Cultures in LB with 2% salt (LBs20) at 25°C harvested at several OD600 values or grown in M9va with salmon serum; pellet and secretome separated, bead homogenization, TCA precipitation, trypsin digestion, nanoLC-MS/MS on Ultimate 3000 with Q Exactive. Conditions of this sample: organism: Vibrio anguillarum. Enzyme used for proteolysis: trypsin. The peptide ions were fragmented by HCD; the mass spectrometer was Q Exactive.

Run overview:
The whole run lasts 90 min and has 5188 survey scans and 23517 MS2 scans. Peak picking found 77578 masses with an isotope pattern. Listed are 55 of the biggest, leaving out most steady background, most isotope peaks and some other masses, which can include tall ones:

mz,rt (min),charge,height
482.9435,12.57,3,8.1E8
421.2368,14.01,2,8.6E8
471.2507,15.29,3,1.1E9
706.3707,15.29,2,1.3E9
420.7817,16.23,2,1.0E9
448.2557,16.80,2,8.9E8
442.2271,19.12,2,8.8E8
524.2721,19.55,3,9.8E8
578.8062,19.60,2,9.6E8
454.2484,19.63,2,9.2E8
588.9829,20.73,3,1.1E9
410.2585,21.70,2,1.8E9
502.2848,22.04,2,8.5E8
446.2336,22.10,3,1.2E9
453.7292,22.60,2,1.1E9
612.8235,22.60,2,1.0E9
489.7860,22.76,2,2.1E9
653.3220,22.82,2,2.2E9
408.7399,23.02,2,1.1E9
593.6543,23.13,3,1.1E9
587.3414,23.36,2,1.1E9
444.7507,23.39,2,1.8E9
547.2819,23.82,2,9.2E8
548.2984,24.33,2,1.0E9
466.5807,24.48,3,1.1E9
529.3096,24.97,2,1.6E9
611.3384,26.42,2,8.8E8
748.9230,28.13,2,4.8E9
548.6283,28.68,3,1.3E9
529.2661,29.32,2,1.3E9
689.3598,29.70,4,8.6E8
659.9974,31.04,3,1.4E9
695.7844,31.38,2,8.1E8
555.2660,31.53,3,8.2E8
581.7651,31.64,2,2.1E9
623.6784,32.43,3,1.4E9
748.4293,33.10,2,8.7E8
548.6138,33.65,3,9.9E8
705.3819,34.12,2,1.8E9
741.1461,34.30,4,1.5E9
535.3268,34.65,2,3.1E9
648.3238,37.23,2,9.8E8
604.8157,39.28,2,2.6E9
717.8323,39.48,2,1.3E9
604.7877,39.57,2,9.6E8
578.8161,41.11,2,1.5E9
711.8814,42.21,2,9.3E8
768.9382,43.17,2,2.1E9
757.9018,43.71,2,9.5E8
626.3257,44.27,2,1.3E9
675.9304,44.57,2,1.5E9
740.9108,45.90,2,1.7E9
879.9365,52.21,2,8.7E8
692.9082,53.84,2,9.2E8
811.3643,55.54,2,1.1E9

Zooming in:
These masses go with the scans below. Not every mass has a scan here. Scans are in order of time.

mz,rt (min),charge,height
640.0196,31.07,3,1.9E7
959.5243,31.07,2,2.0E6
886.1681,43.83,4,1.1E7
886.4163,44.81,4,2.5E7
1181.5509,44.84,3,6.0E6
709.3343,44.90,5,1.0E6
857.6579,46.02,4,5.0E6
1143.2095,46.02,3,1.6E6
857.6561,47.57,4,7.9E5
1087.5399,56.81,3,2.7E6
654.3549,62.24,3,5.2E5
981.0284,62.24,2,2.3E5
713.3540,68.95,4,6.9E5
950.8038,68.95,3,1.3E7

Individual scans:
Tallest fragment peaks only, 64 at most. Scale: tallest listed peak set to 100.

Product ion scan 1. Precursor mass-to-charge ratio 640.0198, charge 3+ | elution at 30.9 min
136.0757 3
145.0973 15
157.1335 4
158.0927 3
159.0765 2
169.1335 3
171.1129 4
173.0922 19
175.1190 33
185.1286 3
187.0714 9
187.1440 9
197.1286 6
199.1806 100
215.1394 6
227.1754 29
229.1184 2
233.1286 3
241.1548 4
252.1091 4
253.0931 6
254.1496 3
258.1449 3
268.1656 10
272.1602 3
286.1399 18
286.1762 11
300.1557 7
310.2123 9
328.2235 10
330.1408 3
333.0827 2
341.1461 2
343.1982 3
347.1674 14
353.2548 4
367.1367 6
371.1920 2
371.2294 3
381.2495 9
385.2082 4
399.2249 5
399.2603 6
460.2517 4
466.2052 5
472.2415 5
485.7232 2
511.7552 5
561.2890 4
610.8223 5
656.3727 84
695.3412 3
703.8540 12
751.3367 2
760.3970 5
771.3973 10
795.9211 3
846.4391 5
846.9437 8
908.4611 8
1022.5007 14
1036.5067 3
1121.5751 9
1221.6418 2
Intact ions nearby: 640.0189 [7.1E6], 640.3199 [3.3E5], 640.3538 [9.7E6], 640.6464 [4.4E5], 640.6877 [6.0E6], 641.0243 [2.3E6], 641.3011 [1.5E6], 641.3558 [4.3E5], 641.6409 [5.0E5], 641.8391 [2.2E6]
First choice: LITAIGEVVNHDPVIGDR
Assignment confidence: 0.99
Interpreted peaks:
136.0757 3 ?
145.0973 15 internal-TA-CO
157.1335 4 internal-AI-CO
158.0927 3 y1-NH3
159.0765 2 internal-GE-CO
169.1335 3 internal-PV-CO
171.1129 4 internal-IG
173.0922 19 internal-TA
175.1190 33 y1
185.1286 3 internal-AI
187.0714 9 internal-GE
187.1440 9 internal-IT-CO
197.1286 6 internal-PV
199.1806 100 a2
215.1394 6 internal-IT
227.1754 29 b2
229.1184 2 internal-EV
233.1286 3 ?
241.1548 4 ?
252.1091 4 internal-NH
253.0931 6 internal-HD
254.1496 3 ?
258.1449 3 ?
268.1656 10 internal-ITA-H2O
272.1602 3 ?
286.1399 18 internal-GEV
286.1762 11 internal-ITA
300.1557 7 internal-IGE
310.2123 9 b3-H2O
328.2235 10 b3
330.1408 3 y3-NH3
333.0827 2 ?
341.1461 2 ?
343.1982 3 internal-TAIG
347.1674 14 y3
353.2548 4 ?
367.1367 6 internal-NHD
371.1920 2 internal-AIGE
371.2294 3 ?
381.2495 9 b4-H2O
385.2082 4 internal-GEVV
399.2249 5 internal-IGEV
399.2603 6 b4
460.2517 4 y4
466.2052 5 internal-VNHD
472.2415 5 ?
485.7232 2 ?
511.7552 5 y9++
561.2890 4 y10++
610.8223 5 y11++
656.3727 84 y6
695.3412 3 y13-NH3++
703.8540 12 y13++
751.3367 2 ?
760.3970 5 y14++
771.3973 10 y7
795.9211 3 y15++
846.4391 5 y16++
846.9437 8 y16++ iso1
908.4611 8 y8
1022.5007 14 y9
1036.5067 3 ?
1121.5751 9 y10
1221.6418 2 ?

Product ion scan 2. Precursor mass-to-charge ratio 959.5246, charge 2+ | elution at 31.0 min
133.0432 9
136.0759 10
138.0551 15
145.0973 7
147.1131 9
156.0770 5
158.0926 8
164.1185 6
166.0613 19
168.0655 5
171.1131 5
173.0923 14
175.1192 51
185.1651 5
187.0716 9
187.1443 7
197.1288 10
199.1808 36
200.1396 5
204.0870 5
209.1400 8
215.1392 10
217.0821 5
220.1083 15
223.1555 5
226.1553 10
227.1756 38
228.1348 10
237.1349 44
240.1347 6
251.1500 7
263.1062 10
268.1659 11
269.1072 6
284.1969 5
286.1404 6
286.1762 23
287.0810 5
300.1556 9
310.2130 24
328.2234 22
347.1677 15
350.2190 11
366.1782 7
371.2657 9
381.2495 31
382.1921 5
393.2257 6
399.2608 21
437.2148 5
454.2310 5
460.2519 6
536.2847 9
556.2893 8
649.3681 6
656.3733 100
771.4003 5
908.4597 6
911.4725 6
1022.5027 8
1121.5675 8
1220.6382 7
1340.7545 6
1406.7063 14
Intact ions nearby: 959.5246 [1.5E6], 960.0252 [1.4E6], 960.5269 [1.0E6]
The same neutral mass as scan 1, at another charge and at about the same time. Recurring here: scan 1's y1, y3, y4, y6, y7, y8, y9 and y10.
First choice: LITAIGEVVNHDPVIGDR
Assignment confidence: 0.99
Interpreted peaks:
133.0432 9 ?
136.0759 10 ?
138.0551 15 ?
145.0973 7 internal-TA-CO
147.1131 9 ?
156.0770 5 ?
158.0926 8 y1-NH3
164.1185 6 ?
166.0613 19 ?
168.0655 5 ?
171.1131 5 internal-IG
173.0923 14 internal-TA
175.1192 51 y1
185.1651 5 ?
187.0716 9 internal-GE
187.1443 7 internal-IT-CO
197.1288 10 internal-PV
199.1808 36 a2
200.1396 5 ?
204.0870 5 ?
209.1400 8 ?
215.1392 10 internal-IT
217.0821 5 ?
220.1083 15 ?
223.1555 5 ?
226.1553 10 ?
227.1756 38 b2
228.1348 10 ?
237.1349 44 ?
240.1347 6 ?
251.1500 7 ?
263.1062 10 ?
268.1659 11 internal-ITA-H2O
269.1072 6 ?
284.1969 5 ?
286.1404 6 internal-GEV
286.1762 23 internal-ITA
287.0810 5 ?
300.1556 9 internal-IGE
310.2130 24 b3-H2O
328.2234 22 b3
347.1677 15 y3
350.2190 11 ?
366.1782 7 ?
371.2657 9 a4
381.2495 31 b4-H2O
382.1921 5 ?
393.2257 6 ?
399.2608 21 b4
437.2148 5 ?
454.2310 5 ?
460.2519 6 y4
536.2847 9 ?
556.2893 8 ?
649.3681 6 ?
656.3733 100 y6
771.4003 5 y7
908.4597 6 y8
911.4725 6 ?
1022.5027 8 y9
1121.5675 8 y10
1220.6382 7 y11
1340.7545 6 ?
1406.7063 14 y13

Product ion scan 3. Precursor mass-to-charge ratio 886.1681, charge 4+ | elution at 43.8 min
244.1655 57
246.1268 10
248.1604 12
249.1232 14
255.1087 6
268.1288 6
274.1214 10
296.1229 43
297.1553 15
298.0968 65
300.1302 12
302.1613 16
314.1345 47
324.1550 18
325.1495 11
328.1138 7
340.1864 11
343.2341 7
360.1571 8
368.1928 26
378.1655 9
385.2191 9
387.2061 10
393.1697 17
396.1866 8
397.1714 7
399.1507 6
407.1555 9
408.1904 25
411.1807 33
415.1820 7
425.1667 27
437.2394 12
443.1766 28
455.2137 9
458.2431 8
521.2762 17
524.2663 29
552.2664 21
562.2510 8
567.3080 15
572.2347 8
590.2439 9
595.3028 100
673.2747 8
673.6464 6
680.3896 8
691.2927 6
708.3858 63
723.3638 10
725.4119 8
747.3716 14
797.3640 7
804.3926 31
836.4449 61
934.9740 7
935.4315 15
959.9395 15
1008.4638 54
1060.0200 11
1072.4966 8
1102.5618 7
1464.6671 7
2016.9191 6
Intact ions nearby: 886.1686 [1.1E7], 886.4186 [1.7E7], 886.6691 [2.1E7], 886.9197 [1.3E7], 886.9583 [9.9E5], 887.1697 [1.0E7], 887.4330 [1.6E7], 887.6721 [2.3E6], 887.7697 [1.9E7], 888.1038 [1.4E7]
First choice: HC(cam)ILAIQPDTEFTPPELDASSFHMGPELC(cam)TK
Assignment confidence: 0.99
Interpreted peaks:
244.1655 57 ?
246.1268 10 internal-C(cam)I-CO
248.1604 12 y2
249.1232 14 internal-FT
255.1087 6 ?
268.1288 6 ?
274.1214 10 internal-C(cam)I
296.1229 43 internal-PDT-H2O
297.1553 15 ?
298.0968 65 b2
300.1302 12 ?
302.1613 16 ?
314.1345 47 internal-PDT
324.1550 18 internal-PPE
325.1495 11 ?
328.1138 7 ?
340.1864 11 internal-PEL
343.2341 7 ?
360.1571 8 internal-TEF-H2O
368.1928 26 ?
378.1655 9 internal-TEF
385.2191 9 ?
387.2061 10 internal-C(cam)IL
393.1697 17 b3-H2O
396.1866 8 ?
397.1714 7 ?
399.1507 6 ?
407.1555 9 ?
408.1904 25 y3
411.1807 33 b3
415.1820 7 ?
425.1667 27 ?
437.2394 12 internal-PPEL
443.1766 28 internal-PDTE
455.2137 9 internal-PELD
458.2431 8 b8-H2O++
521.2762 17 y4
524.2663 29 b4
552.2664 21 internal-PPELD
562.2510 8 ?
567.3080 15 a5
572.2347 8 ?
590.2439 9 internal-PDTEF
595.3028 100 b5
673.2747 8 ?
673.6464 6 ?
680.3896 8 a6
691.2927 6 internal-PDTEFT
708.3858 63 b6
723.3638 10 ?
725.4119 8 ?
747.3716 14 y6
797.3640 7 ?
804.3926 31 y7
836.4449 61 b7
934.9740 7 ?
935.4315 15 y8
959.9395 15 y17++
1008.4638 54 y18++
1060.0200 11 ?
1072.4966 8 y9
1102.5618 7 ?
1464.6671 7 y13
2016.9191 6 ?

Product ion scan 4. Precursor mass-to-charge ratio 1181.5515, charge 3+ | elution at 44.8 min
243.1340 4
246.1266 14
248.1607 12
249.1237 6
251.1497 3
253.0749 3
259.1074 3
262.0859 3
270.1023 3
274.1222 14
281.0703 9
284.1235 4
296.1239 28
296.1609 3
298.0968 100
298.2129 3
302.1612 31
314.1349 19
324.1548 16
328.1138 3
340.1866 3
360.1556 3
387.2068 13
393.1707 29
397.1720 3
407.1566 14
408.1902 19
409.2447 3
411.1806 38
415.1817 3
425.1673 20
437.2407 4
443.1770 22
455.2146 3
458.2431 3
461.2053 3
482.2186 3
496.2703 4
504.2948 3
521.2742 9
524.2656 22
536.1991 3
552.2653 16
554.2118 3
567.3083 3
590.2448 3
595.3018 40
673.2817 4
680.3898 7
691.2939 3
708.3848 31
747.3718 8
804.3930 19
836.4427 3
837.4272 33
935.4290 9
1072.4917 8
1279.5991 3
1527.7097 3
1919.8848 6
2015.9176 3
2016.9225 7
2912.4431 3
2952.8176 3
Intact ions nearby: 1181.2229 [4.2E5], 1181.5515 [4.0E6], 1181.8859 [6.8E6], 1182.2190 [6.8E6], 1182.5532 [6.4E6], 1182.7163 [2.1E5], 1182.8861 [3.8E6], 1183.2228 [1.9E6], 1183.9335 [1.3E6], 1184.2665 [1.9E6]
Relative to scan 3, this peptide measures about 0.99 Da heavier. Recurring here: scan 3's b6, y2, y3, y4, y6, y7, y8 and y9. Moved by the same mass: scan 3's b7 to 837.4272.
First choice: HC(cam)ILAIQ(deam)PDTEFTPPELDASSFHMGPELC(cam)TK
Assignment confidence: 0.95
Interpreted peaks:
243.1340 4 internal-IQ(deam)
246.1266 14 internal-C(cam)I-CO
248.1607 12 y2
249.1237 6 internal-FT
251.1497 3 ?
253.0749 3 ?
259.1074 3 ?
262.0859 3 internal-C(cam)T
270.1023 3 a2
274.1222 14 internal-C(cam)I
281.0703 9 ?
284.1235 4 internal-GPE
296.1239 28 internal-PDT-H2O
296.1609 3 internal-TPP
298.0968 100 b2
298.2129 3 internal-ILA
302.1612 31 ?
314.1349 19 internal-PDT
324.1548 16 internal-PPE
328.1138 3 ?
340.1866 3 internal-IQ(deam)P
360.1556 3 ?
387.2068 13 internal-C(cam)IL
393.1707 29 b3-H2O
397.1720 3 ?
407.1566 14 ?
408.1902 19 y3
409.2447 3 ?
411.1806 38 b3
415.1817 3 ?
425.1673 20 ?
437.2407 4 internal-PPEL
443.1770 22 internal-Q(deam)PDT
455.2146 3 internal-IQ(deam)PD
458.2431 3 internal-C(cam)ILA
461.2053 3 ?
482.2186 3 ?
496.2703 4 a4
504.2948 3 ?
521.2742 9 y4
524.2656 22 b4
536.1991 3 ?
552.2653 16 internal-PPELD
554.2118 3 ?
567.3083 3 a5
590.2448 3 internal-PDTEF
595.3018 40 b5
673.2817 4 ?
680.3898 7 a6
691.2939 3 internal-PDTEFT
708.3848 31 b6
747.3718 8 y6
804.3930 19 y7
836.4427 3 ?
837.4272 33 b7
935.4290 9 y8
1072.4917 8 y9
1279.5991 3 b11
1527.7097 3 b13
1919.8848 6 ?
2015.9176 3 y18
2016.9225 7 y18 iso1
2912.4431 3 ?
2952.8176 3 ?

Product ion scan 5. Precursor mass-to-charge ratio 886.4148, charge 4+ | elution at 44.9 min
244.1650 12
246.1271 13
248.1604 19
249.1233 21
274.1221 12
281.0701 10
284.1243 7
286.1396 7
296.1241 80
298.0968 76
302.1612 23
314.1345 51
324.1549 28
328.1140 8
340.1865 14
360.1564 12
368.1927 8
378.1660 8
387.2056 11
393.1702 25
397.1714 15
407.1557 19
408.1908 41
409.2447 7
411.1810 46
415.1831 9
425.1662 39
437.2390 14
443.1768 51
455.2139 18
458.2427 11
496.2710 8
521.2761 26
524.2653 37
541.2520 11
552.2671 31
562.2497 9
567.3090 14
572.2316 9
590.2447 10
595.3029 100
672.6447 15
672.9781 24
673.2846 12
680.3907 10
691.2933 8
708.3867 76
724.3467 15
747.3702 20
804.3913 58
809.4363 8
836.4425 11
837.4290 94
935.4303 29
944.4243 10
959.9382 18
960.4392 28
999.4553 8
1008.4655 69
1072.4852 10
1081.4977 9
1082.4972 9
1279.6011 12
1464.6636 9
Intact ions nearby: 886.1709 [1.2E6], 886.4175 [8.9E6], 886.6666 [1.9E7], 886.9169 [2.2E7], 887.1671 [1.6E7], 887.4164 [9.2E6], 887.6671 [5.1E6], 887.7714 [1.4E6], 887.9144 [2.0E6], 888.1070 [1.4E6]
Same neutral mass as scan 4, in a different charge state and at about the same time. Shared peaks include that scan's b11, y2, y3, y4, y6, y7, y8 and y9.
First choice: HC(cam)ILAIQ(deam)PDTEFTPPELDASSFHMGPELC(cam)TK
Assignment confidence: 0.98
Interpreted peaks:
244.1650 12 ?
246.1271 13 internal-C(cam)I-CO
248.1604 19 y2
249.1233 21 internal-FT
274.1221 12 internal-C(cam)I
281.0701 10 ?
284.1243 7 internal-GPE
286.1396 7 ?
296.1241 80 internal-PDT-H2O
298.0968 76 b2
302.1612 23 ?
314.1345 51 internal-PDT
324.1549 28 internal-PPE
328.1140 8 ?
340.1865 14 internal-IQ(deam)P
360.1564 12 internal-TEF-H2O
368.1927 8 ?
378.1660 8 internal-TEF
387.2056 11 internal-C(cam)IL
393.1702 25 b3-H2O
397.1714 15 ?
407.1557 19 ?
408.1908 41 y3
409.2447 7 ?
411.1810 46 b3
415.1831 9 ?
425.1662 39 ?
437.2390 14 internal-PPEL
443.1768 51 internal-Q(deam)PDT
455.2139 18 internal-IQ(deam)PD
458.2427 11 internal-C(cam)ILA
496.2710 8 a4
521.2761 26 y4
524.2653 37 b4
541.2520 11 ?
552.2671 31 internal-PPELD
562.2497 9 ?
567.3090 14 a5
572.2316 9 ?
590.2447 10 internal-PDTEF
595.3029 100 b5
672.6447 15 y18+++
672.9781 24 y18+++ iso1
673.2846 12 ?
680.3907 10 a6
691.2933 8 internal-PDTEFT
708.3867 76 b6
724.3467 15 ?
747.3702 20 y6
804.3913 58 y7
809.4363 8 a7
836.4425 11 ?
837.4290 94 b7
935.4303 29 y8
944.4243 10 ?
959.9382 18 y17++
960.4392 28 y17++ iso1
999.4553 8 y18-H2O++
1008.4655 69 y18++
1072.4852 10 y9
1081.4977 9 ?
1082.4972 9 ?
1279.6011 12 b11
1464.6636 9 y13

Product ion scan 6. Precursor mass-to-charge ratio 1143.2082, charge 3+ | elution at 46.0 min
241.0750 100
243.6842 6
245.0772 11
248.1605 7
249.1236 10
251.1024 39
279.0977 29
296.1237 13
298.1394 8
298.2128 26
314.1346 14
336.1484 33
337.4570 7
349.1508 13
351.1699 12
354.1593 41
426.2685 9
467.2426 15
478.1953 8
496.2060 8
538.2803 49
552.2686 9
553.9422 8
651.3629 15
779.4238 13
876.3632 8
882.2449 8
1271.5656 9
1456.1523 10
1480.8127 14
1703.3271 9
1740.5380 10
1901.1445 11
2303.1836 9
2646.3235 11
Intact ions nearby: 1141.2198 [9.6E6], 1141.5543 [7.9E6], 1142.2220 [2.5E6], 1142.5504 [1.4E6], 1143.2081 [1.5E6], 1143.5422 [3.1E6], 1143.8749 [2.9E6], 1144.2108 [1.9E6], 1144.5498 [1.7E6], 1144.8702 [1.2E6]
First choice: HCILAIQPDTEFTPPELDASSFHMGPELCTK
Assignment confidence: 0.90
Interpreted peaks:
241.0750 100 b2
243.6842 6 ?
245.0772 11 ?
248.1605 7 y2
249.1236 10 internal-FT
251.1024 39 ?
279.0977 29 ?
296.1237 13 internal-PDT-H2O
298.1394 8 ?
298.2128 26 internal-ILA
314.1346 14 internal-PDT
336.1484 33 b3-H2O
337.4570 7 ?
349.1508 13 ?
351.1699 12 y3
354.1593 41 b3
426.2685 9 internal-LAIQ
467.2426 15 b4
478.1953 8 ?
496.2060 8 ?
538.2803 49 b5
552.2686 9 internal-PPELD
553.9422 8 ?
651.3629 15 b6
779.4238 13 b7
876.3632 8 ?
882.2449 8 ?
1271.5656 9 ?
1456.1523 10 ?
1480.8127 14 ?
1703.3271 9 ?
1740.5380 10 ?
1901.1445 11 ?
2303.1836 9 ?
2646.3235 11 ?

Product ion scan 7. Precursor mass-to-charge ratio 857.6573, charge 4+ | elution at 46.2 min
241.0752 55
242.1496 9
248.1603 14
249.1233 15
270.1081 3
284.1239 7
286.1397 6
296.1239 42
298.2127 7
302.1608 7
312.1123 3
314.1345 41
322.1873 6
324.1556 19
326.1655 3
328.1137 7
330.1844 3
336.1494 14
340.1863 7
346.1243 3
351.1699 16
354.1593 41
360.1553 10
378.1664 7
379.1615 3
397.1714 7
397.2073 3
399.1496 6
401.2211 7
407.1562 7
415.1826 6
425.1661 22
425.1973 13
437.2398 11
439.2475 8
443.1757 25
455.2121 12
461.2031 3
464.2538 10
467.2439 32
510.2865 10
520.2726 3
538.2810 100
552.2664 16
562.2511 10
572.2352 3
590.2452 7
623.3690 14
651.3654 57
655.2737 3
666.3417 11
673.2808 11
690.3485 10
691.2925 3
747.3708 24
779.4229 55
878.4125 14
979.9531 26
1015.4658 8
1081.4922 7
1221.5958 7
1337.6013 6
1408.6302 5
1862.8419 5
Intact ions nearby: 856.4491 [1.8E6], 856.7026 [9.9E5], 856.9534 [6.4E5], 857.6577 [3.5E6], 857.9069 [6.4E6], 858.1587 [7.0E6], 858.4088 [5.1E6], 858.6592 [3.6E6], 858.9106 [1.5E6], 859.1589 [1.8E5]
The same neutral mass as scan 6, at another charge and at about the same time. Recurring here: scan 6's b2, b3, b4, b5, b6, b7, y2 and y3.
First choice: HCILAIQPDTEFTPPELDASSFHMGPELCTK
Assignment confidence: 0.99
Interpreted peaks:
241.0752 55 b2
242.1496 9 internal-IQ
248.1603 14 y2
249.1233 15 internal-FT
270.1081 3 ?
284.1239 7 internal-GPE
286.1397 6 ?
296.1239 42 internal-PDT-H2O
298.2127 7 internal-ILA
302.1608 7 ?
312.1123 3 ?
314.1345 41 internal-PDT
322.1873 6 ?
324.1556 19 internal-PPE
326.1655 3 a3
328.1137 7 internal-DTE-H2O
330.1844 3 internal-CIL
336.1494 14 b3-H2O
340.1863 7 internal-PEL
346.1243 3 internal-DTE
351.1699 16 y3
354.1593 41 b3
360.1553 10 internal-TEF-H2O
378.1664 7 internal-TEF
379.1615 3 ?
397.1714 7 ?
397.2073 3 internal-GPEL
399.1496 6 ?
401.2211 7 internal-CILA
407.1562 7 ?
415.1826 6 ?
425.1661 22 ?
425.1973 13 ?
437.2398 11 internal-PPEL
439.2475 8 a4
443.1757 25 internal-PDTE
455.2121 12 internal-PELD
461.2031 3 ?
464.2538 10 y4
467.2439 32 b4
510.2865 10 a5
520.2726 3 b5-H2O
538.2810 100 b5
552.2664 16 internal-PPELD
562.2511 10 ?
572.2352 3 ?
590.2452 7 internal-PDTEF
623.3690 14 a6
651.3654 57 b6
655.2737 3 ?
666.3417 11 ?
673.2808 11 ?
690.3485 10 y6
691.2925 3 internal-PDTEFT
747.3708 24 y7
779.4229 55 b7
878.4125 14 y8
979.9531 26 y18++
1015.4658 8 y9
1081.4922 7 ?
1221.5958 7 b11
1337.6013 6 ?
1408.6302 5 ?
1862.8419 5 ?

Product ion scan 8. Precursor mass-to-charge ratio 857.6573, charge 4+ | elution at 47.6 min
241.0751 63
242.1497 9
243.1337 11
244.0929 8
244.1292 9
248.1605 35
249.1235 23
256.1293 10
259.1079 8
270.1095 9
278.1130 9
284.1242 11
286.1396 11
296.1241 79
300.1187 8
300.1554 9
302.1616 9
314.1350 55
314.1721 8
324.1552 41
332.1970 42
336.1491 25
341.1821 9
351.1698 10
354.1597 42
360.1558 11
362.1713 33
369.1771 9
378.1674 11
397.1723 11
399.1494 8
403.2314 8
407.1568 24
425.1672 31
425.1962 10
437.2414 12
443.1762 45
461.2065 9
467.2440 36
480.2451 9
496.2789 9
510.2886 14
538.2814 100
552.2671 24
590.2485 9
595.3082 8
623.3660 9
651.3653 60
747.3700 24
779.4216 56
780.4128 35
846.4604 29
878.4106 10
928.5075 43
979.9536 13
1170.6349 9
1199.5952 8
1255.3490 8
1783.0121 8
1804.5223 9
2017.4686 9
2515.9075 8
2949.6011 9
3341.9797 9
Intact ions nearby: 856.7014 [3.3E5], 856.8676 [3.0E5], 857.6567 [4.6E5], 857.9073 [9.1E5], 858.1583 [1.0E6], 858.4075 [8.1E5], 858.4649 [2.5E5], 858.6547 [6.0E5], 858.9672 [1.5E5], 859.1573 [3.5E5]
Same precursor as scan 7. Recurring here: scan 7's b5, b6, b7, y2, y3, y7, y8 and y18++.
First choice: HCILAIQPDTEFTPPELDASSFHMGPELCTK
Assignment confidence: 0.90
Interpreted peaks:
241.0751 63 b2
242.1497 9 ?
243.1337 11 ?
244.0929 8 ?
244.1292 9 ?
248.1605 35 y2
249.1235 23 ?
256.1293 10 ?
259.1079 8 ?
270.1095 9 ?
278.1130 9 ?
284.1242 11 internal-GPE
286.1396 11 ?
296.1241 79 internal-PDT-H2O
300.1187 8 ?
300.1554 9 internal-LDA
302.1616 9 ?
314.1350 55 internal-PDT
314.1721 8 ?
324.1552 41 internal-PPE
332.1970 42 ?
336.1491 25 b3-H2O
341.1821 9 ?
351.1698 10 y3
354.1597 42 b3
360.1558 11 internal-TEF-H2O
362.1713 33 ?
369.1771 9 ?
378.1674 11 internal-TEF
397.1723 11 ?
399.1494 8 ?
403.2314 8 ?
407.1568 24 ?
425.1672 31 ?
425.1962 10 ?
437.2414 12 internal-PPEL
443.1762 45 internal-PDTE
461.2065 9 ?
467.2440 36 b4
480.2451 9 ?
496.2789 9 ?
510.2886 14 a5
538.2814 100 b5
552.2671 24 internal-PPELD
590.2485 9 internal-PDTEF
595.3082 8 ?
623.3660 9 a6
651.3653 60 b6
747.3700 24 y7
779.4216 56 b7
780.4128 35 ?
846.4604 29 ?
878.4106 10 y8
928.5075 43 ?
979.9536 13 y18++
1170.6349 9 ?
1199.5952 8 ?
1255.3490 8 ?
1783.0121 8 ?
1804.5223 9 ?
2017.4686 9 ?
2515.9075 8 ?
2949.6011 9 ?
3341.9797 9 ?

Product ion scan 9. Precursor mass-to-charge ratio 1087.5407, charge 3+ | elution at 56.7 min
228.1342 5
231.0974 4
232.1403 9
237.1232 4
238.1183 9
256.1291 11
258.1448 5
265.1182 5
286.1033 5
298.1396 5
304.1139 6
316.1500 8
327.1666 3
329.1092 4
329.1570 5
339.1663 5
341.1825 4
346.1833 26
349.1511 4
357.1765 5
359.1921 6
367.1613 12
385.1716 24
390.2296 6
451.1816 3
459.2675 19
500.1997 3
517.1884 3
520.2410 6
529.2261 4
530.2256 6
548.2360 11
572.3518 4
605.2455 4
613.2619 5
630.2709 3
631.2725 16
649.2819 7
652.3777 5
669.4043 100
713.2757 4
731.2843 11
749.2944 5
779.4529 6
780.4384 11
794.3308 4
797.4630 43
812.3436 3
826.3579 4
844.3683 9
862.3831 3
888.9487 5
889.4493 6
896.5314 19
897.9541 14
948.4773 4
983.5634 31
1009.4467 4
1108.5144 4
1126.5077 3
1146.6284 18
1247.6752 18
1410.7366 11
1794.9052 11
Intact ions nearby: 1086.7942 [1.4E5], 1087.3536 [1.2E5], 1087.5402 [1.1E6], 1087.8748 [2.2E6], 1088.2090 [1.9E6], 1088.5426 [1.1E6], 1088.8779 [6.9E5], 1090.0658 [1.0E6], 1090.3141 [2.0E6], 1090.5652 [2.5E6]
First choice: DVTSDSGSIFVSGLTPGTEYTYSVQPIINGR
Assignment confidence: 0.99
Interpreted peaks:
228.1342 5 internal-VQ
231.0974 4 internal-TE
232.1403 9 y2
237.1232 4 internal-YT-CO
238.1183 9 internal-TPG-H2O
256.1291 11 internal-TPG
258.1448 5 internal-GSI
265.1182 5 internal-YT
286.1033 5 internal-TSD-H2O
298.1396 5 b3-H2O
304.1139 6 internal-TSD
316.1500 8 b3
327.1666 3 ?
329.1092 4 ?
329.1570 5 y3-NH3
339.1663 5 ?
341.1825 4 ?
346.1833 26 y3
349.1511 4 ?
357.1765 5 internal-TPGT
359.1921 6 internal-SGLT
367.1613 12 ?
385.1716 24 b4-H2O
390.2296 6 ?
451.1816 3 internal-GTEY
459.2675 19 y4
500.1997 3 b5-H2O
517.1884 3 ?
520.2410 6 ?
529.2261 4 ?
530.2256 6 ?
548.2360 11 internal-PGTEY
572.3518 4 y5
605.2455 4 b6
613.2619 5 ?
630.2709 3 ?
631.2725 16 ?
649.2819 7 internal-PGTEYT
652.3777 5 y6-NH3
669.4043 100 y6
713.2757 4 ?
731.2843 11 b8-H2O
749.2944 5 b8
779.4529 6 ?
780.4384 11 y7-NH3
794.3308 4 ?
797.4630 43 y7
812.3436 3 ?
826.3579 4 ?
844.3683 9 b9-H2O
862.3831 3 b9
888.9487 5 y16-H2O++
889.4493 6 y16-NH3++
896.5314 19 y8
897.9541 14 y16++
948.4773 4 y17++
983.5634 31 y9
1009.4467 4 b10
1108.5144 4 b11
1126.5077 3 ?
1146.6284 18 y10
1247.6752 18 y11
1410.7366 11 y12
1794.9052 11 y16

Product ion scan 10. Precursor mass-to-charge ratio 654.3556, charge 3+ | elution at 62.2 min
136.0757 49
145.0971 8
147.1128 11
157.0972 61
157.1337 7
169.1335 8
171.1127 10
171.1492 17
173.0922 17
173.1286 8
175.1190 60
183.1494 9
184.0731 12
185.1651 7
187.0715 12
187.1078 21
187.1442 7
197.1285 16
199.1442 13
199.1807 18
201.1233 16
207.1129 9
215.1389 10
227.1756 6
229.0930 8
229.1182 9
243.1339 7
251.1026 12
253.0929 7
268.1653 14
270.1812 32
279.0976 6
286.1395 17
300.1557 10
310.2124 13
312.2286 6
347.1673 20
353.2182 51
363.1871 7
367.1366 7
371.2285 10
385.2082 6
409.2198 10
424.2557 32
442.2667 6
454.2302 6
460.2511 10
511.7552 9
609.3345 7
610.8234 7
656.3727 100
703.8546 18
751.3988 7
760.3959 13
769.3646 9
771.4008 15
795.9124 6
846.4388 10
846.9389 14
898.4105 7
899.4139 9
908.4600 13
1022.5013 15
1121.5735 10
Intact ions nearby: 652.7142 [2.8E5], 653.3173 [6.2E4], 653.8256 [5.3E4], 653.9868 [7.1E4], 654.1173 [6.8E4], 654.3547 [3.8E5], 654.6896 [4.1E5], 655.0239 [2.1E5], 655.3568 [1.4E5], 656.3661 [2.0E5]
Compared with scan 1, the neutral mass is about 43.01 Da heavier. The peaks in common include that scan's y9, y9++, y10, y11++, y13++, y14++, y15++ and y16++. Moved by the same mass: scan 1's b2 to 270.1812, b3 to 371.2285, b4 to 442.2667.
First choice: (carb)-LITAIGEVVNHDPVIGDR
Assignment confidence: 0.90
Interpreted peaks:
136.0757 49 ?
145.0971 8 internal-TA-CO
147.1128 11 ?
157.0972 61 b1
157.1337 7 ?
169.1335 8 internal-PV-CO
171.1127 10 internal-IG
171.1492 17 internal-VV-CO
173.0922 17 internal-TA
173.1286 8 ?
175.1190 60 y1
183.1494 9 ?
184.0731 12 ?
185.1651 7 ?
187.0715 12 internal-GE
187.1078 21 ?
187.1442 7 internal-IT-CO
197.1285 16 internal-PV
199.1442 13 internal-VV
199.1807 18 ?
201.1233 16 internal-EV-CO
207.1129 9 ?
215.1389 10 internal-IT
227.1756 6 ?
229.0930 8 ?
229.1182 9 internal-EV
243.1339 7 ?
251.1026 12 ?
253.0929 7 internal-HD
268.1653 14 ?
270.1812 32 b2
279.0976 6 ?
286.1395 17 internal-GEV
300.1557 10 internal-IGE
310.2124 13 internal-PVI
312.2286 6 ?
347.1673 20 y3
353.2182 51 b3-H2O
363.1871 7 ?
367.1366 7 internal-NHD
371.2285 10 b3
385.2082 6 internal-GEVV
409.2198 10 ?
424.2557 32 b4-H2O
442.2667 6 b4
454.2302 6 ?
460.2511 10 y4
511.7552 9 y9++
609.3345 7 ?
610.8234 7 y11++
656.3727 100 y6
703.8546 18 y13++
751.3988 7 b14++
760.3959 13 y14++
769.3646 9 ?
771.4008 15 y7
795.9124 6 y15++
846.4388 10 y16++
846.9389 14 y16++ iso1
898.4105 7 ?
899.4139 9 ?
908.4600 13 y8
1022.5013 15 y9
1121.5735 10 y10

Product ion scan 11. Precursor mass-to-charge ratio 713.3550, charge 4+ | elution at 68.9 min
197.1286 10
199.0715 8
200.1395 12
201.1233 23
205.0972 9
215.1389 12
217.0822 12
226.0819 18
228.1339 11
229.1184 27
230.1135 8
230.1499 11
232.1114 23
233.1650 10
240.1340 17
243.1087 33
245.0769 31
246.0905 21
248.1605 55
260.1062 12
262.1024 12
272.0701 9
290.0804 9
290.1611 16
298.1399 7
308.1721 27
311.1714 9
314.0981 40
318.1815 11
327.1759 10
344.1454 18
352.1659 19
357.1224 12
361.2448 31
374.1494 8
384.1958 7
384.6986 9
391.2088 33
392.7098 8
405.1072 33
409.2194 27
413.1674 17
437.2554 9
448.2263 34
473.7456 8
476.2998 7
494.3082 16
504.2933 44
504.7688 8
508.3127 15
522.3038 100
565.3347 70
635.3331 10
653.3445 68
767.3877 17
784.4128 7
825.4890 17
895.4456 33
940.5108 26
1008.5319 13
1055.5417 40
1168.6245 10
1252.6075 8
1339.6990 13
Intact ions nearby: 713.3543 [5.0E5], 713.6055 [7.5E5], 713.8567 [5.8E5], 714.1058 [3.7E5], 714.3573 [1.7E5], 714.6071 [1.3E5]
First choice: HGITIMNQIDEC(cam)VGNLDDLFGFLTK
Assignment confidence: 0.99
Interpreted peaks:
197.1286 10 internal-IT-H2O
199.0715 8 ?
200.1395 12 internal-NL-CO
201.1233 23 internal-ID-CO
205.0972 9 internal-FG
215.1389 12 internal-IT
217.0822 12 internal-DE-CO
226.0819 18 ?
228.1339 11 internal-NL
229.1184 27 internal-ID
230.1135 8 ?
230.1499 11 y2-H2O
232.1114 23 internal-C(cam)V-CO
233.1650 10 ?
240.1340 17 ?
243.1087 33 internal-NQ
245.0769 31 internal-DE
246.0905 21 internal-MN
248.1605 55 y2
260.1062 12 internal-C(cam)V
262.1024 12 ?
272.0701 9 internal-EC(cam)-H2O
290.0804 9 internal-EC(cam)
290.1611 16 b3-H2O
298.1399 7 ?
308.1721 27 b3
311.1714 9 ?
314.0981 40 ?
318.1815 11 internal-LFG
327.1759 10 b6++
344.1454 18 internal-LDD
352.1659 19 internal-FGF
357.1224 12 ?
361.2448 31 y3
374.1494 8 internal-MNQ
384.1958 7 b7++
384.6986 9 ?
391.2088 33 b4-H2O
392.7098 8 ?
405.1072 33 internal-DEC(cam)
409.2194 27 b4
413.1674 17 ?
437.2554 9 ?
448.2263 34 b8++
473.7456 8 ?
476.2998 7 ?
494.3082 16 a5
504.2933 44 b5-H2O
504.7688 8 b9++
508.3127 15 y4
522.3038 100 b5
565.3347 70 y5
635.3331 10 b6-H2O
653.3445 68 b6
767.3877 17 b7
784.4128 7 ?
825.4890 17 y7
895.4456 33 b8
940.5108 26 y8
1008.5319 13 b9
1055.5417 40 y9
1168.6245 10 y10
1252.6075 8 b11
1339.6990 13 y12

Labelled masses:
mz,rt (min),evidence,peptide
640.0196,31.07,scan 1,LITAIGEVVNHDPVIGDR
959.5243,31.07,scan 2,LITAIGEVVNHDPVIGDR
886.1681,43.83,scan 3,HC(cam)ILAIQPDTEFTPPELDASSFHMGPELC(cam)TK
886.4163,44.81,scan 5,HC(cam)ILAIQ(deam)PDTEFTPPELDASSFHMGPELC(cam)TK
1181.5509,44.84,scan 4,HC(cam)ILAIQ(deam)PDTEFTPPELDASSFHMGPELC(cam)TK
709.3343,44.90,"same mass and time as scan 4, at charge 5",HC(cam)ILAIQ(deam)PDTEFTPPELDASSFHMGPELC(cam)TK
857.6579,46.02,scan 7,HCILAIQPDTEFTPPELDASSFHMGPELCTK
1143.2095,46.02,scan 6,HCILAIQPDTEFTPPELDASSFHMGPELCTK
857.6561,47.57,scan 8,HCILAIQPDTEFTPPELDASSFHMGPELCTK
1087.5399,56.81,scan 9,DVTSDSGSIFVSGLTPGTEYTYSVQPIINGR
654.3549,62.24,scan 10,(carb)-LITAIGEVVNHDPVIGDR
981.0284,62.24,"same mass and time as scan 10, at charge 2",(carb)-LITAIGEVVNHDPVIGDR
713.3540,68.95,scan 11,HGITIMNQIDEC(cam)VGNLDDLFGFLTK
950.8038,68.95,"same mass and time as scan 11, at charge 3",HGITIMNQIDEC(cam)VGNLDDLFGFLTK